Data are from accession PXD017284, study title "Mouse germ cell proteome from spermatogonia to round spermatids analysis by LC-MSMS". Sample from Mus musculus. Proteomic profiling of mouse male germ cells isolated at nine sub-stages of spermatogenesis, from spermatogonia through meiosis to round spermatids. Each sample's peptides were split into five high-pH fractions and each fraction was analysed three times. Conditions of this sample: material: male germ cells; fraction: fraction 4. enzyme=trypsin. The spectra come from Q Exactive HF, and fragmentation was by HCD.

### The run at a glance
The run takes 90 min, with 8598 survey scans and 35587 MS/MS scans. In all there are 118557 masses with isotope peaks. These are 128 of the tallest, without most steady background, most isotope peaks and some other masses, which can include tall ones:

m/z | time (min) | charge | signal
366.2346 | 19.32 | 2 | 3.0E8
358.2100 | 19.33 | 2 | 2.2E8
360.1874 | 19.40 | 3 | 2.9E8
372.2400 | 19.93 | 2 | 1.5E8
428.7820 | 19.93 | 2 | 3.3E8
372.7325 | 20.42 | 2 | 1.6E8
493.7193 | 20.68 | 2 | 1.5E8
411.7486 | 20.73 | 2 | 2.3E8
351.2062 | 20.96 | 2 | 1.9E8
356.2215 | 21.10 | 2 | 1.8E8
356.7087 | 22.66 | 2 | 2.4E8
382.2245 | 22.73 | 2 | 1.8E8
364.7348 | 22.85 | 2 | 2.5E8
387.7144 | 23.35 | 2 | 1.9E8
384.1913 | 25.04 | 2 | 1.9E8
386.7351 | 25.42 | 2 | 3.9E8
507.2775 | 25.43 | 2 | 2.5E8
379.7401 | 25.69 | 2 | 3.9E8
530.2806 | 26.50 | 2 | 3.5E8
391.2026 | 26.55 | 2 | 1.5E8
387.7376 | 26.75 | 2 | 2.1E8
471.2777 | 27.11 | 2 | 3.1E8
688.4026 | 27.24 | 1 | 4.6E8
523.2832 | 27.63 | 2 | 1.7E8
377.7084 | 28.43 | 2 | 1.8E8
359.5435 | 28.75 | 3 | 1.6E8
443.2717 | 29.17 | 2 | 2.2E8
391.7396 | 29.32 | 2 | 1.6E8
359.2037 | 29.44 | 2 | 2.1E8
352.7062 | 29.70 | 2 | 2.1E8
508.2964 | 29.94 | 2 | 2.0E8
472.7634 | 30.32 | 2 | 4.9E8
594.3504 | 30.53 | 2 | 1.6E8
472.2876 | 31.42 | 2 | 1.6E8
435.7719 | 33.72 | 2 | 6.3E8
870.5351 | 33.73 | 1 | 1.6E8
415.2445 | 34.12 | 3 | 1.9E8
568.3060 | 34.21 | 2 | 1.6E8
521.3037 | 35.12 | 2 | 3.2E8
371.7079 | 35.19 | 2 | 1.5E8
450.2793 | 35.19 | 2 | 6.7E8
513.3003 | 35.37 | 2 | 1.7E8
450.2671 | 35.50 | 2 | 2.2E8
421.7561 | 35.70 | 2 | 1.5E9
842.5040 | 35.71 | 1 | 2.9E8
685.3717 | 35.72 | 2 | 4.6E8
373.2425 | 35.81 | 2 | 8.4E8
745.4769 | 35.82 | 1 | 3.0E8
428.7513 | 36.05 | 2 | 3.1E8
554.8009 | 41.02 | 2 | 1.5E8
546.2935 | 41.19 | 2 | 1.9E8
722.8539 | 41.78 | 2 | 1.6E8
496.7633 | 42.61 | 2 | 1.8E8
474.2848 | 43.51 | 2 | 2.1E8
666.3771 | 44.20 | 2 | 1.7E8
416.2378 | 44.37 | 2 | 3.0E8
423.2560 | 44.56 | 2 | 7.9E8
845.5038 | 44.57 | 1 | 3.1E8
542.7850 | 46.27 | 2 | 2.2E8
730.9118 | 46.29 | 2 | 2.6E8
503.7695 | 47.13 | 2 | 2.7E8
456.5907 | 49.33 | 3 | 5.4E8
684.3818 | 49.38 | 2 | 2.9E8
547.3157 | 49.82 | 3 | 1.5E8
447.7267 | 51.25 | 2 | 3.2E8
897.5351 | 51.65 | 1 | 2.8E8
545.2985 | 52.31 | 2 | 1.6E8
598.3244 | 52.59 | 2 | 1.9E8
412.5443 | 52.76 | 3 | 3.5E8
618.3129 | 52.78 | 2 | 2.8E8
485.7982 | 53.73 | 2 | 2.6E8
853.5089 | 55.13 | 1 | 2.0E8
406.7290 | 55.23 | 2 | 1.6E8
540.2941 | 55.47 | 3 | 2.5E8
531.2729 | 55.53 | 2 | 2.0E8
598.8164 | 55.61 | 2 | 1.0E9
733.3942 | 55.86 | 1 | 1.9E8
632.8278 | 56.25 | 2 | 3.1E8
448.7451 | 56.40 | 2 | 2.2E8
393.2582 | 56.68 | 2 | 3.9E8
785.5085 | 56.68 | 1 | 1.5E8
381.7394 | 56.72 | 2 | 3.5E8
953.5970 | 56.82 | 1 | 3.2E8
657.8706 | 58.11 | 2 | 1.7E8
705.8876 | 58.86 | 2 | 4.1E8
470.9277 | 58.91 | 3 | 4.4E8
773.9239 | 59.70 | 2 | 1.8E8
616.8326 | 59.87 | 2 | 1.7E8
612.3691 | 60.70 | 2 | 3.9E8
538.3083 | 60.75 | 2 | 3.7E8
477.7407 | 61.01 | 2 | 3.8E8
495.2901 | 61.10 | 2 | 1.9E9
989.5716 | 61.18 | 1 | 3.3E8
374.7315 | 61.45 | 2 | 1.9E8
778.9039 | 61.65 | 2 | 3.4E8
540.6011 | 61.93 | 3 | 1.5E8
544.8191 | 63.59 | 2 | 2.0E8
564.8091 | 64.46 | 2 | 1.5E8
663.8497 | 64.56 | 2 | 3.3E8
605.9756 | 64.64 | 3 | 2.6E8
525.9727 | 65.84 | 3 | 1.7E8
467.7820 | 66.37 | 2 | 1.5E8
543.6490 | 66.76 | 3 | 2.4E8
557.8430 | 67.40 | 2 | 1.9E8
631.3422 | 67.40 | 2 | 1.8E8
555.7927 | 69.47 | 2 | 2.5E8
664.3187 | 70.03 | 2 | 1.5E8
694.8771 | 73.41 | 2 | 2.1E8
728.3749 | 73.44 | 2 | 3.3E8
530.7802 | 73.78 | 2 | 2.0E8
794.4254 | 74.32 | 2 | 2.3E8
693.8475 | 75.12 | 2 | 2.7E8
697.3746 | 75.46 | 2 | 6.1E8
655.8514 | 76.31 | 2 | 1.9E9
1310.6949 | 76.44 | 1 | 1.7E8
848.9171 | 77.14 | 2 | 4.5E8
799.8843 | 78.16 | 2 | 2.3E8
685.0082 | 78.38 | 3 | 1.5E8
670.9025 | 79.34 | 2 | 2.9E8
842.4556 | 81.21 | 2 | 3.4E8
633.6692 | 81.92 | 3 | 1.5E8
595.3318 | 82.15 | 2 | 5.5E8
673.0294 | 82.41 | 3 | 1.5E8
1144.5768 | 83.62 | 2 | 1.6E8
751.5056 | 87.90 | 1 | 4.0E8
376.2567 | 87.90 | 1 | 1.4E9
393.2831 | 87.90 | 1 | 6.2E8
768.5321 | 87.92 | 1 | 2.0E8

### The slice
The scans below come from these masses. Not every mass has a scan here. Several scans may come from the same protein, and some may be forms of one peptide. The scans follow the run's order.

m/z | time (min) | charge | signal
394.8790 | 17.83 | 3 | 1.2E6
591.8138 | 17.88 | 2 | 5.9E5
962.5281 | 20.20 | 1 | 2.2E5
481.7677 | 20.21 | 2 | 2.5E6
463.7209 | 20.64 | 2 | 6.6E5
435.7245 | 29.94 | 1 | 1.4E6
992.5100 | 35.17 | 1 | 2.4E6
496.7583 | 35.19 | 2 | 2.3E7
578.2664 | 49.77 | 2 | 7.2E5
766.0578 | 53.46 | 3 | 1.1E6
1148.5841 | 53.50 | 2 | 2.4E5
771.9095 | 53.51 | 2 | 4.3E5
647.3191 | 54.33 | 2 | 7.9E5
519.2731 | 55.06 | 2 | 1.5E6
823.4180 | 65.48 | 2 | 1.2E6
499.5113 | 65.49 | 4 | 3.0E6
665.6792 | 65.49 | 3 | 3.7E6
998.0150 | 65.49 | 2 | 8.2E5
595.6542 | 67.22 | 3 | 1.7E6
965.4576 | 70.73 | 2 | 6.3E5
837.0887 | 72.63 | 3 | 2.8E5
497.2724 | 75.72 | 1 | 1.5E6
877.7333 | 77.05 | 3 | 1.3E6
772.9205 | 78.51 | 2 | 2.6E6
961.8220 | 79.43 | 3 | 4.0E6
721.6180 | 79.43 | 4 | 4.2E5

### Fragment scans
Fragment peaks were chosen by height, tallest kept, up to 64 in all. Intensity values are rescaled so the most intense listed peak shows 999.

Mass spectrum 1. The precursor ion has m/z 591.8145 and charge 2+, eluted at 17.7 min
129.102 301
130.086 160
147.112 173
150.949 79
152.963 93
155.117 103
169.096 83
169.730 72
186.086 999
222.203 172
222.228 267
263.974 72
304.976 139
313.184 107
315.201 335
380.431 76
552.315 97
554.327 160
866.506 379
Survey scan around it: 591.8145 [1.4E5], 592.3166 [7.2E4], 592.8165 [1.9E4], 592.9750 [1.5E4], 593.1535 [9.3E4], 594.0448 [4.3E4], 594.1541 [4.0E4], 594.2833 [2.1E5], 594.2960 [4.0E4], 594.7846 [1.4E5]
First choice: ANMPSKPAAPAK, probable
Protein: Cytoskeleton-associated protein 5 (Ckap5, A2AGT5)
Peak annotations:
129.102	y1-18
130.086	y1-17
147.112	y1
169.096	int(PA)
186.086	b2
313.184	int(PSK)
315.201	y3
552.315	int(PSKPAA)
554.327	y6
866.506	y9

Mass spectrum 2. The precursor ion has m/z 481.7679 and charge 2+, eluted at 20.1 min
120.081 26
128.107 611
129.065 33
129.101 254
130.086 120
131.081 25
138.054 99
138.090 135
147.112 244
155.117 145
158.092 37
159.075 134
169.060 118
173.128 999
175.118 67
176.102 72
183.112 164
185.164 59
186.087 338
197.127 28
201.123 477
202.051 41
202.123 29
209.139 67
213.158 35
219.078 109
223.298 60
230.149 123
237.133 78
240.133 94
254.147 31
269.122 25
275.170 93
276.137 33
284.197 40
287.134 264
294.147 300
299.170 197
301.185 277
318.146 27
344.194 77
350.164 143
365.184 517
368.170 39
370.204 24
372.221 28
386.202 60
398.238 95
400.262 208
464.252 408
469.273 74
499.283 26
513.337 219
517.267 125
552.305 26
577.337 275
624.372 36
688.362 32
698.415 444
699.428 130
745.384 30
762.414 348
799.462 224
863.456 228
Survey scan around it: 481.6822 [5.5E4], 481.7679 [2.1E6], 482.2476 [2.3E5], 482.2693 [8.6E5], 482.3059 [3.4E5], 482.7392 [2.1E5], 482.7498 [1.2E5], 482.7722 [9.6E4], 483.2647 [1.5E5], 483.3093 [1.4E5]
First choice: VTGQIVAM(+15.99)K, secure
Protein: Cyclin-dependent kinase 1 (Cdk1, P11440)
Peak annotations:
129.101	y1-18
130.086	y1-17
131.081	int(TG-28)
147.112	y1
158.092	int(GQ-28)
159.075	int(TG)
173.128	a2
183.112	b2-18
185.164	int(IV-28)
186.087	int(GQ)
201.123	b2
213.158	int(IV)
219.078	int(AM(+15.99))
230.149	a3
240.133	b3-18
269.122	int(TGQ-18)
276.137	y2-18
284.197	int(IVA)
287.134	int(TGQ)
294.147	y2
299.170	int(GQI)
301.185	y3-64
318.146	int(VAM(+15.99))
365.184	y3
386.202	b4
398.238	int(GQIV)
464.252	y4
499.283	b5
513.337	y5-64
577.337	y5
688.362	y6-17
698.415	y7-64
745.384	y7-17
762.414	y7
799.462	y8-64
863.456	y8

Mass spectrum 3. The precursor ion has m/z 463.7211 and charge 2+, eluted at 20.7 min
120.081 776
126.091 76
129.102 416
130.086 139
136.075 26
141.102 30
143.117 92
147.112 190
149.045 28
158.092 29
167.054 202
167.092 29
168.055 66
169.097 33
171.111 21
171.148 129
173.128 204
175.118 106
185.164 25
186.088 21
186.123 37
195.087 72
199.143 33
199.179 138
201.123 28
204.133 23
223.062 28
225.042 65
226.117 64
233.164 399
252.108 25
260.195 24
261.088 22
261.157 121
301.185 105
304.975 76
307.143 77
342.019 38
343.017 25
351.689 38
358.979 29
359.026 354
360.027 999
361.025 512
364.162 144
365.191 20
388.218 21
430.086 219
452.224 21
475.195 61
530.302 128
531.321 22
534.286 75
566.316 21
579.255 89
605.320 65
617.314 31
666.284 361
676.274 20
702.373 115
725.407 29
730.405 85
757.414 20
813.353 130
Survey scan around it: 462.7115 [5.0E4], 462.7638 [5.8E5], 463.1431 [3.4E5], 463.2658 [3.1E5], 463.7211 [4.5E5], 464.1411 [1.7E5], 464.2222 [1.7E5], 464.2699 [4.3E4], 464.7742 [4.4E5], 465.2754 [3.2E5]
First choice: LFSSQGC(+57.02)K, secure
Protein: Torsin-3A (Tor3a, Q9ER38)
Peak annotations:
120.081	imm(F)
129.102	y1-18
130.086	y1-17
147.112	y1
233.164	a2
261.157	b2
307.143	y2
364.162	y3
475.195	y4-17
579.255	y5
666.284	y6
813.353	y7

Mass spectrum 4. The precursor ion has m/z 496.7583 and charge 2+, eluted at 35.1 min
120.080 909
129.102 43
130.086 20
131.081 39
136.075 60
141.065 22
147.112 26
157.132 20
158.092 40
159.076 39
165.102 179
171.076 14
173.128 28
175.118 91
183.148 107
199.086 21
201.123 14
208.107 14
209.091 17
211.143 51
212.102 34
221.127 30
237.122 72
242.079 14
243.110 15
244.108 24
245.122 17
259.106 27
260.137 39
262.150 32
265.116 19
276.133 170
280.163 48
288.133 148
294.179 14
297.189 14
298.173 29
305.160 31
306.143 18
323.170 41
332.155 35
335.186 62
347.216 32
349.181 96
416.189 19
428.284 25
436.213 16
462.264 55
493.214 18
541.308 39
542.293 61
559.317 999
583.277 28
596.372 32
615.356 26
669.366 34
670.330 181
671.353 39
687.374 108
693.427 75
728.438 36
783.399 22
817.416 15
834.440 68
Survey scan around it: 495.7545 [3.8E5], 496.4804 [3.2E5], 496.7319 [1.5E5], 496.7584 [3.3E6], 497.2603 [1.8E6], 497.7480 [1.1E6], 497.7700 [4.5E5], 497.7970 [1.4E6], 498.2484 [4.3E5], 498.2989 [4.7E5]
First choice: GTFQPLSSR, secure
Protein: WD repeat-containing protein 46 (Wdr46, Q9Z0H1)
Peak annotations:
120.080	imm(F)
131.081	a2
141.065	b2-18
158.092	y1-17
159.076	b2
173.128	int(LS-28)
175.118	y1
183.148	int(PL-28)
201.123	int(LS)
211.143	int(PL)
245.122	y2-17
262.150	y2
276.133	int(FQ)
280.163	y5^2
288.133	b3-18
298.173	int(PLS)
306.143	b3
332.155	y3-17
335.186	y6-18^2
349.181	y3
416.189	b4-18
462.264	y4
541.308	y5-18
542.293	y5-17
559.317	y5
669.366	y6-18
687.374	y6
817.416	y7-17
834.440	y7

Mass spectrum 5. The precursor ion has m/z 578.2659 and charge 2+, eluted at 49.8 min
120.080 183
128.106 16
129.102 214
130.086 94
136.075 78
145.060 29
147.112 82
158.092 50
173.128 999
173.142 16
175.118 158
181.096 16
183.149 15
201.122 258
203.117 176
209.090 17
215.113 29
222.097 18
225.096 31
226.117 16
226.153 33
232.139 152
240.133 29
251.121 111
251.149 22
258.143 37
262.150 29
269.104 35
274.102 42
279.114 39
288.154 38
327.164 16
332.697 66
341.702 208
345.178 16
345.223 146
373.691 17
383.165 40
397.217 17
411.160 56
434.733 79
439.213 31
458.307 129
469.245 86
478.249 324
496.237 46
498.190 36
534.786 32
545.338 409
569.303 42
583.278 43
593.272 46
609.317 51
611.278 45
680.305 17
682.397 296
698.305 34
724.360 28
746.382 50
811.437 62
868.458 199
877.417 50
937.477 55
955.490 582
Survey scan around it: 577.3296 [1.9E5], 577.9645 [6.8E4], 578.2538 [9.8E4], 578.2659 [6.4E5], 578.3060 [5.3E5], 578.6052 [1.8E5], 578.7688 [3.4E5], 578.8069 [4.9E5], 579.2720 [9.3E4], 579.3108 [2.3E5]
First choice: FMMHLGYEK, probable
Protein: Cytoskeleton-associated protein 5 (Ckap5, A2AGT5)
Peak annotations:
120.080	imm(F)
129.102	y1-18
130.086	y1-17
136.075	imm(Y)
147.112	y1
251.121	a2
258.143	y2-18
279.114	b2
373.691	y6^2
439.213	y3
496.237	y4
609.317	y5
746.382	y6
877.417	y7

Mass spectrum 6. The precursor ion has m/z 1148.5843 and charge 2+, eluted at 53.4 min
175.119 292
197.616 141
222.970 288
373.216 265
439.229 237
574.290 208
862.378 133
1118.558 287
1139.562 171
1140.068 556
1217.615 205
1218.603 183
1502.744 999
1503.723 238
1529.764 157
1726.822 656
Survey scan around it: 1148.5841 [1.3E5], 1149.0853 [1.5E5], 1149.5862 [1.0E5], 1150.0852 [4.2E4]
First choice: QINTLSHGEVVC(+57.02)AVTISNPTR, probable
Protein: Transducin-like enhancer protein 3 (Tle3, Q08122)
Peak annotations:
175.119	y1
373.216	y3
439.229	b4-18
574.290	y5
1118.558	y10
1139.562	prec-18^2
1140.068	prec-17^2
1217.615	y11
1502.744	y14
1726.822	y16

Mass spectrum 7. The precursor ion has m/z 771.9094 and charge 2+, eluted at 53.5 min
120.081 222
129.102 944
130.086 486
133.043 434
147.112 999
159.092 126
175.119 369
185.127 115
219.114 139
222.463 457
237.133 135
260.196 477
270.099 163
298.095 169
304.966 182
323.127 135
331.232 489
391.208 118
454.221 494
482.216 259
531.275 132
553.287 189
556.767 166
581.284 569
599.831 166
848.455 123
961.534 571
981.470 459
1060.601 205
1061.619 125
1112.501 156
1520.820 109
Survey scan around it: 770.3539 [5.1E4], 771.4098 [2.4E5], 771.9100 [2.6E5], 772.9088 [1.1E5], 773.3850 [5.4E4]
First choice: LAC(+57.02)HVLTGEMVAIK at M+1, secure
Protein: Maternal embryonic leucine zipper kinase (Melk, Q61846)
Peak annotations:
129.102	y1-18
130.086	y1-17
133.043	imm(C(cam))
147.112	y1
185.127	b2
237.133	int(HV)
260.196	y2
270.099	int(C(+57.02)H-28)
298.095	int(C(+57.02)H)
331.232	y3
454.221	a4
482.216	b4
553.287	a5
556.767	b10^2
581.284	b5
848.455	y8
961.534	y9
981.470	b9
1060.601	y10

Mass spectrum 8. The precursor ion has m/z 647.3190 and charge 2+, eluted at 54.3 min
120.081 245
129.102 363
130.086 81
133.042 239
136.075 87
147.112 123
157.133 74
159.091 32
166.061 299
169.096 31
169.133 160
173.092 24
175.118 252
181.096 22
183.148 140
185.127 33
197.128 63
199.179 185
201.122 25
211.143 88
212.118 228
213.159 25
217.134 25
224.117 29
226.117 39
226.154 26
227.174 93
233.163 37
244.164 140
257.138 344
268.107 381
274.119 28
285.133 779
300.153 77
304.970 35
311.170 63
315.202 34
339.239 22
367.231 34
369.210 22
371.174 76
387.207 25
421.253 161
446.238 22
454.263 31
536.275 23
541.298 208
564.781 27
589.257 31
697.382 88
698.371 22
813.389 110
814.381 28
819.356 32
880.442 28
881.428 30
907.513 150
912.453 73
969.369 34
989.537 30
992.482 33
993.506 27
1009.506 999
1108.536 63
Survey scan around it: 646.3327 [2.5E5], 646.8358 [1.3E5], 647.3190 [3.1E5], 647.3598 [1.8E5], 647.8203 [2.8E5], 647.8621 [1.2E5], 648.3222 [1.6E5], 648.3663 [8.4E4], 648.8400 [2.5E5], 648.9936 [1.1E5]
First choice: FHPVNYDVFR, secure
Protein: Rho GTPase-activating protein 5 (Arhgap5, P97393)
Peak annotations:
120.081	imm(F)
136.075	imm(Y)
169.133	int(PV-28)
175.118	y1
197.128	int(PV)
257.138	a2
285.133	b2
311.170	int(PVN)
421.253	y3
536.275	y4
564.781	y9-18^2
589.257	int(PVNYD)
813.389	y6
912.453	y7
992.482	y8-17
1009.506	y8
Probably co-isolated: IIC(+57.02)PIGVPEAPK (2+, m/z 647.36): y1 147.112, b2 227.174, y2 244.164, y3 315.202, b3 387.207, y5 541.298, y7 697.382

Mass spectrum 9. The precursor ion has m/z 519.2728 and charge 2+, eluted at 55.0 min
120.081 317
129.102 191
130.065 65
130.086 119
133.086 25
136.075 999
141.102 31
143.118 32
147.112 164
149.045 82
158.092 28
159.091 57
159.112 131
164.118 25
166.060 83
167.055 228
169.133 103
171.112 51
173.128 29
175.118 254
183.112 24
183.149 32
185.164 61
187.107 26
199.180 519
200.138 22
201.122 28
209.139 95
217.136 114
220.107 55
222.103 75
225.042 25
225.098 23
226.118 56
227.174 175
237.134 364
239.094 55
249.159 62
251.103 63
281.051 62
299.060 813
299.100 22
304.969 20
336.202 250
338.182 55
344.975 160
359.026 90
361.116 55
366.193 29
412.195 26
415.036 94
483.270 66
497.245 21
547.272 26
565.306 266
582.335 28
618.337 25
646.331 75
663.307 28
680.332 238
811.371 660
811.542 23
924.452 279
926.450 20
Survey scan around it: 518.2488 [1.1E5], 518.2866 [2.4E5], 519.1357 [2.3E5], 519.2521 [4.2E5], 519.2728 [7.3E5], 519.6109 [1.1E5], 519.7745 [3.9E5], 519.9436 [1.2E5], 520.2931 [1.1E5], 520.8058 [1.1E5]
First choice: ILMDNLYR, secure
Protein: Torsin-3A (Tor3a, Q9ER38)
Peak annotations:
136.075	imm(Y)
158.092	y1-17
175.118	y1
199.180	a2
227.174	b2
338.182	y2
361.116	int(MDN)
565.306	y4
663.307	y5-17
680.332	y5
811.371	y6
924.452	y7

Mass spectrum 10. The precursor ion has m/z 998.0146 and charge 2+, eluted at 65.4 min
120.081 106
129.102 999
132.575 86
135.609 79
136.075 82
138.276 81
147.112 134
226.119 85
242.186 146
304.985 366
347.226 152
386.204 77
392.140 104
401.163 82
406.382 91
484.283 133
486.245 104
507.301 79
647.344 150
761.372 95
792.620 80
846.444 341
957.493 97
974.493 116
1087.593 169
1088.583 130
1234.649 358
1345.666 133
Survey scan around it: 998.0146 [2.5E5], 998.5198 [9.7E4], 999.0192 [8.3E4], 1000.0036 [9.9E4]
First choice: IKDEFQFLQAQYHSLK, secure
Protein: Transducin-like enhancer protein 3 (Tle3, Q08122)
Peak annotations:
120.081	imm(F)
129.102	y1-18
136.075	imm(Y)
147.112	y1
242.186	b2
347.226	y3
392.140	int(DEF)
484.283	y4
486.245	b4
647.344	y5
761.372	b6
846.444	y7
957.493	y8-17
974.493	y8
1087.593	y9
1234.649	y10
1345.666	y11-17

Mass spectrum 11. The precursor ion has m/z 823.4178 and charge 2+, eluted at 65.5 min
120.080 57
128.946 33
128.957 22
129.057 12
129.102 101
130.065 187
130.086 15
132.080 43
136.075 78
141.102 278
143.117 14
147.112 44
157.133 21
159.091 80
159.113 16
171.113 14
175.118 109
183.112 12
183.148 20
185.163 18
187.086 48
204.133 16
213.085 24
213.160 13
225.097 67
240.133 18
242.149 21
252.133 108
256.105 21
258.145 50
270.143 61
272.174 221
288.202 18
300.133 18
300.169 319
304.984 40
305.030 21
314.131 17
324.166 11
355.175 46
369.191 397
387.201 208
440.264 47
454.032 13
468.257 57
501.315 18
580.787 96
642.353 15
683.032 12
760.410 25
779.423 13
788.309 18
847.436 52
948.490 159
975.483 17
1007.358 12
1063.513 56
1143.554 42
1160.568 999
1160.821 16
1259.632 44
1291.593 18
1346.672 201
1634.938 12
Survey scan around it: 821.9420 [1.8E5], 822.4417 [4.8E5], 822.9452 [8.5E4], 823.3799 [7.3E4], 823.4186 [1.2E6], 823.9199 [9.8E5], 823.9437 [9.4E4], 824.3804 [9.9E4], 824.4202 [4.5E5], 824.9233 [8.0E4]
First choice: IWSVPN(+0.98)TSC(+57.02)VQVVR, secure
Protein: Pre-mRNA-processing factor 19 (Prpf19, Q99KP6)
Peak annotations:
159.091	imm(W)
175.118	y1
213.085	int(PN(+0.98))
272.174	a2
300.169	b2
314.131	int(PN(+0.98)T)
369.191	b3-18
387.201	b3
468.257	b4-18
501.315	y4
580.787	y10^2
760.410	y6
847.436	y7
948.490	y8
1063.513	y9
1160.568	y10
1259.632	y11
1346.672	y12

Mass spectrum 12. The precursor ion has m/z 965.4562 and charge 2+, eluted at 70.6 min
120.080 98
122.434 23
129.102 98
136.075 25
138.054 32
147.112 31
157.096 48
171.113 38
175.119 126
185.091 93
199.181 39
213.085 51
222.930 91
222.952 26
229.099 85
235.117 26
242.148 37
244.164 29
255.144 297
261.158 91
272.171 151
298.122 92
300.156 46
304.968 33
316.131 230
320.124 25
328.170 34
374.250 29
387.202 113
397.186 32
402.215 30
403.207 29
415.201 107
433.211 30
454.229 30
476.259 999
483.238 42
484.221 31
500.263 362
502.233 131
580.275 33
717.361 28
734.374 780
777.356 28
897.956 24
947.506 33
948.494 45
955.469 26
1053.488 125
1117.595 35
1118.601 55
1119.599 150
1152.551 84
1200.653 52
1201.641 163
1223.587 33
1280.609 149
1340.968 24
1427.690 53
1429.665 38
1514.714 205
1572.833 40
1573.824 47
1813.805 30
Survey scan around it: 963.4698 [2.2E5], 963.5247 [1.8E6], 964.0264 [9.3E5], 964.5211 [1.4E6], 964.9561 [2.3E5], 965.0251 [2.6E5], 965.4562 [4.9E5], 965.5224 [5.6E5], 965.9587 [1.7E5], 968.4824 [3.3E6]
First choice: SPMVSFGAVGFDPHPPMR at M+1, secure
Protein: Transducin-like enhancer protein 3 (Tle3, Q08122)
Peak annotations:
120.080	imm(F)
157.096	a2
171.113	int(AV)
175.119	y1
185.091	b2
213.085	int(DP)
229.099	int(PM)
235.117	int(PH)
298.122	b3-18
316.131	b3
320.124	int(GFD)
387.202	a4
397.186	b4-18
403.207	y3
415.201	b4
483.238	y4-17
484.221	b5-18
500.263	y4
502.233	b5
717.361	y6-17
734.374	y6
777.356	b8
1053.488	y9
1152.551	y10
1223.587	y11
1280.609	y12
1427.690	y13
1429.665	b14
1514.714	y14

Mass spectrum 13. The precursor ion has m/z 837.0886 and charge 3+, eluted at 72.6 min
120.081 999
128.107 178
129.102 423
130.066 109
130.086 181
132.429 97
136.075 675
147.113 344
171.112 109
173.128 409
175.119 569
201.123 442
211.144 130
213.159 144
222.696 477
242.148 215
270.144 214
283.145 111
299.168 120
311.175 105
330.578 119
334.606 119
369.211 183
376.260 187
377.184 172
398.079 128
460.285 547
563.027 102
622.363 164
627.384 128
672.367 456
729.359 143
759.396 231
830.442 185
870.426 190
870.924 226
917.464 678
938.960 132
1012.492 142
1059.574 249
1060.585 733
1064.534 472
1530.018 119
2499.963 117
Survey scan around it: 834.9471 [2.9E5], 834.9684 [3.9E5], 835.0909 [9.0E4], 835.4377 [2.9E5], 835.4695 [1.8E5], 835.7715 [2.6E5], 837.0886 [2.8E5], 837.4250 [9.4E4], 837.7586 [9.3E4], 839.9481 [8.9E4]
First choice: VTSVVFHPSQELVFSASPDATIR plus a sodium ion in place of a proton (+21.982 Da), site not determined, probable
Protein: Pre-mRNA-processing factor 19 (Prpf19, Q99KP6)
Peak annotations:
120.081	imm(F)
173.128	a2
175.119	y1
201.123	b2
213.159	int(LV)
270.144	b3-18
369.211	b4-18
460.285	y4
672.367	y6
759.396	y7
830.442	y8
870.426	y16^2
870.924	y16^2 13C
917.464	y9
938.960	y17^2
1012.492	y18^2
1064.534	y10

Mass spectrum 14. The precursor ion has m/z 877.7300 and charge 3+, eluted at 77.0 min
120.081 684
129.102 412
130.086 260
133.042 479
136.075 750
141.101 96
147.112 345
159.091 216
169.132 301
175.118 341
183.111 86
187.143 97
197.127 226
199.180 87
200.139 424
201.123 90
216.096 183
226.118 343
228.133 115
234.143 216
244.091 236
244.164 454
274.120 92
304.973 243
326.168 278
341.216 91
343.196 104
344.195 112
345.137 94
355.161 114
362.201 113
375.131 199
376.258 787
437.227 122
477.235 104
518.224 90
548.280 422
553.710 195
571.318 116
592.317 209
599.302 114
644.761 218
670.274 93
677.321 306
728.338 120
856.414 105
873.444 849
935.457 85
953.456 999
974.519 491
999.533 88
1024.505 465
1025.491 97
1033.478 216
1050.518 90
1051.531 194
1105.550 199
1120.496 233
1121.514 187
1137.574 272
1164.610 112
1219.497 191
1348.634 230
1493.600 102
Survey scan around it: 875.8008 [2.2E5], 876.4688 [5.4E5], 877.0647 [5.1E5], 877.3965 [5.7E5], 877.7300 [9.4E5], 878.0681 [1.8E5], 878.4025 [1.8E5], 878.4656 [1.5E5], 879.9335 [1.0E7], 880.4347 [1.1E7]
First choice: NLLNHPWVMQDYSC(+57.02)PVEWQSK, probable
Protein: Maternal embryonic leucine zipper kinase (Melk, Q61846)
Peak annotations:
129.102	y1-18
130.086	y1-17
133.042	imm(C(cam))
136.075	imm(Y)
147.112	y1
159.091	imm(W)
200.139	a2
228.133	b2
234.143	y2
326.168	int(PVE)
341.216	b3
344.195	y3-18
362.201	y3
375.131	int(MQD)
437.227	y7^2
548.280	y4
592.317	b5
677.321	y5
856.414	y7-17
873.444	y7
974.519	b8
1033.478	y8
1105.550	b9
1120.496	y9
1348.634	b11

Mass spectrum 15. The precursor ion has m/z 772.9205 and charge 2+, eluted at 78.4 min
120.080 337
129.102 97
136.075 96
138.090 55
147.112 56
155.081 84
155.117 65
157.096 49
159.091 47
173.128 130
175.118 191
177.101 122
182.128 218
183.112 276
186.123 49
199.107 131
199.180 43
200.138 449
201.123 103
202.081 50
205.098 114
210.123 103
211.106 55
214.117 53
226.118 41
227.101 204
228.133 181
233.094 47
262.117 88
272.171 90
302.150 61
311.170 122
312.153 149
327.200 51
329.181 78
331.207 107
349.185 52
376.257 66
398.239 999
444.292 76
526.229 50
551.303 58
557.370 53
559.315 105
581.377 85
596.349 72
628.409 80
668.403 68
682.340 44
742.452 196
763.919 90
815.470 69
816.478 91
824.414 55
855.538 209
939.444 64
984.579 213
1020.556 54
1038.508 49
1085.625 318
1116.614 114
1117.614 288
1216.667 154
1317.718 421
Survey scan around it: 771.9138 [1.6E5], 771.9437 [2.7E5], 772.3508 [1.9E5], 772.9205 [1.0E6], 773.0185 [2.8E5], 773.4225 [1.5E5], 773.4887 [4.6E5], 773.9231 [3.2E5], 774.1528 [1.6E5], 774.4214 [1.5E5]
First choice: QVTMTELNAIIGVR, secure
Protein: a variant or close relative of Transducin-like enhancer protein 3 (Tle3, Q08122)
Peak annotations:
175.118	y1
200.138	a2
210.123	b2-18
211.106	b2-17
228.133	b2
311.170	b3-18
312.153	b3-17
329.181	b3
331.207	y3
444.292	y4
557.370	y5
628.409	y6
742.452	y7
763.919	prec-18^2
855.538	y8
984.579	y9
1085.625	y10
1216.667	y11
1317.718	y12

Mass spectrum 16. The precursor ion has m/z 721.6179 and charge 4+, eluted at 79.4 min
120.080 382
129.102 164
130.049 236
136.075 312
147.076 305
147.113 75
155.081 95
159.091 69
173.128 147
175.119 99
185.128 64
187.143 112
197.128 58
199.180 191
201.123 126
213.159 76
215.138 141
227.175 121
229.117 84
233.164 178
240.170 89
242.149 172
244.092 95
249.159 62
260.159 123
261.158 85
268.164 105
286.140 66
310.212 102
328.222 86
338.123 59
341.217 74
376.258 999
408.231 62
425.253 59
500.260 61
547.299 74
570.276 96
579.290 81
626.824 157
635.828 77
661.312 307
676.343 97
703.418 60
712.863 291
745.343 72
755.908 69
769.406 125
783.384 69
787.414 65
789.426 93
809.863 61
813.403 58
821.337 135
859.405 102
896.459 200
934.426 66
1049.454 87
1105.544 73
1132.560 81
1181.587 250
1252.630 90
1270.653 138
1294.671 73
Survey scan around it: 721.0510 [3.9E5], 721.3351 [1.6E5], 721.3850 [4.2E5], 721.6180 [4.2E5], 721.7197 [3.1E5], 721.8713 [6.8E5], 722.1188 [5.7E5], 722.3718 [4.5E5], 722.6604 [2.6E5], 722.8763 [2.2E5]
First choice: (-17.03)-QVASHVGLHSASIPGILALDLC(+57.02)PSDTNK, probable
Protein: Pre-mRNA-processing factor 19 (Prpf19, Q99KP6)
Peak annotations:
129.102	y1-18
147.113	y1
261.158	y2
268.164	int(IPG)
500.260	b10^2
570.276	b12-18^2
579.290	b12^2
626.824	b13-18^2
635.828	b13^2
661.312	y6
712.863	b15^2
769.406	b16^2
821.337	y7
934.426	y8
1049.454	y9
1252.630	b13-18
1270.653	b13

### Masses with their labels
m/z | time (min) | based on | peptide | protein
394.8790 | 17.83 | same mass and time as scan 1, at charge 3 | ANMPSKPAAPAK | Ckap5
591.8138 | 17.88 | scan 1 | ANMPSKPAAPAK | Ckap5
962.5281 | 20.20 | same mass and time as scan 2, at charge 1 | VTGQIVAM(+15.99)K | Cdk1
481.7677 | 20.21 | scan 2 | VTGQIVAM(+15.99)K | Cdk1
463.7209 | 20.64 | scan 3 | LFSSQGC(+57.02)K | Tor3a
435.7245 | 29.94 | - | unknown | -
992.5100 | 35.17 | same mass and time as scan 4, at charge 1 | GTFQPLSSR | Wdr46
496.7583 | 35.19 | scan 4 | GTFQPLSSR | Wdr46
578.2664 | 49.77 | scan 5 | FMMHLGYEK | Ckap5
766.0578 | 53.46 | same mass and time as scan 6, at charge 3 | QINTLSHGEVVC(+57.02)AVTISNPTR | Tle3
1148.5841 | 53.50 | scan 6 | QINTLSHGEVVC(+57.02)AVTISNPTR | Tle3
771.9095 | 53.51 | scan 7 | LAC(+57.02)HVLTGEMVAIK at M+1 | Melk
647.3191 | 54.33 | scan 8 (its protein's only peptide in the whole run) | FHPVNYDVFR | Arhgap5 (rests on one peptide)
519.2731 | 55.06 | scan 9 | ILMDNLYR | Tor3a
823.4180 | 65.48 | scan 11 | IWSVPN(+0.98)TSC(+57.02)VQVVR | Prpf19
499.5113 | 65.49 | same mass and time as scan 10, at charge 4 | IKDEFQFLQAQYHSLK | Tle3
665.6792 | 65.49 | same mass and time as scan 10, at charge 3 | IKDEFQFLQAQYHSLK | Tle3
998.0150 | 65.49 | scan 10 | IKDEFQFLQAQYHSLK | Tle3
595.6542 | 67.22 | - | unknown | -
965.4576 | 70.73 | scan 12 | SPMVSFGAVGFDPHPPMR at M+1 | Tle3
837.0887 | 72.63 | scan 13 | VTSVVFHPSQELVFSASPDATIR plus a sodium ion in place of a proton (+21.982 Da), site not determined | Prpf19
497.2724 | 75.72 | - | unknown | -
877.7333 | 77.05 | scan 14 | NLLNHPWVMQDYSC(+57.02)PVEWQSK | Melk
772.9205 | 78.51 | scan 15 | QVTMTELNAIIGVR | a variant or close relative of Tle3
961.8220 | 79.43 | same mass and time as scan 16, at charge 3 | (-17.03)-QVASHVGLHSASIPGILALDLC(+57.02)PSDTNK | Prpf19
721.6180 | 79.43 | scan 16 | (-17.03)-QVASHVGLHSASIPGILALDLC(+57.02)PSDTNK | Prpf19

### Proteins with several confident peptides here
- Scans 1 and 5: 2 peptides of Cytoskeleton-associated protein 5 (Ckap5, A2AGT5). These scans cover residues 1045-1053 and 1078-1089 of its 2032 residues.
- Scans 3 and 9: 2 peptides of Torsin-3A (Tor3a, Q9ER38). These scans cover residues 167-174 and 367-374 of its 385 residues.
- Scans 6, 10, 12 and 15: 4 peptides of Transducin-like enhancer protein 3 (Tle3, Q08122) or of its close relatives.
- Scans 7 and 14: 2 peptides of Maternal embryonic leucine zipper kinase (Melk, Q61846). These scans cover residues 27-40 and 256-276 of its 643 residues.
- Scans 11, 13 and 16: 3 peptides of Pre-mRNA-processing factor 19 (Prpf19, Q99KP6). These scans cover residues 209-236 and 267-303 of its 504 residues.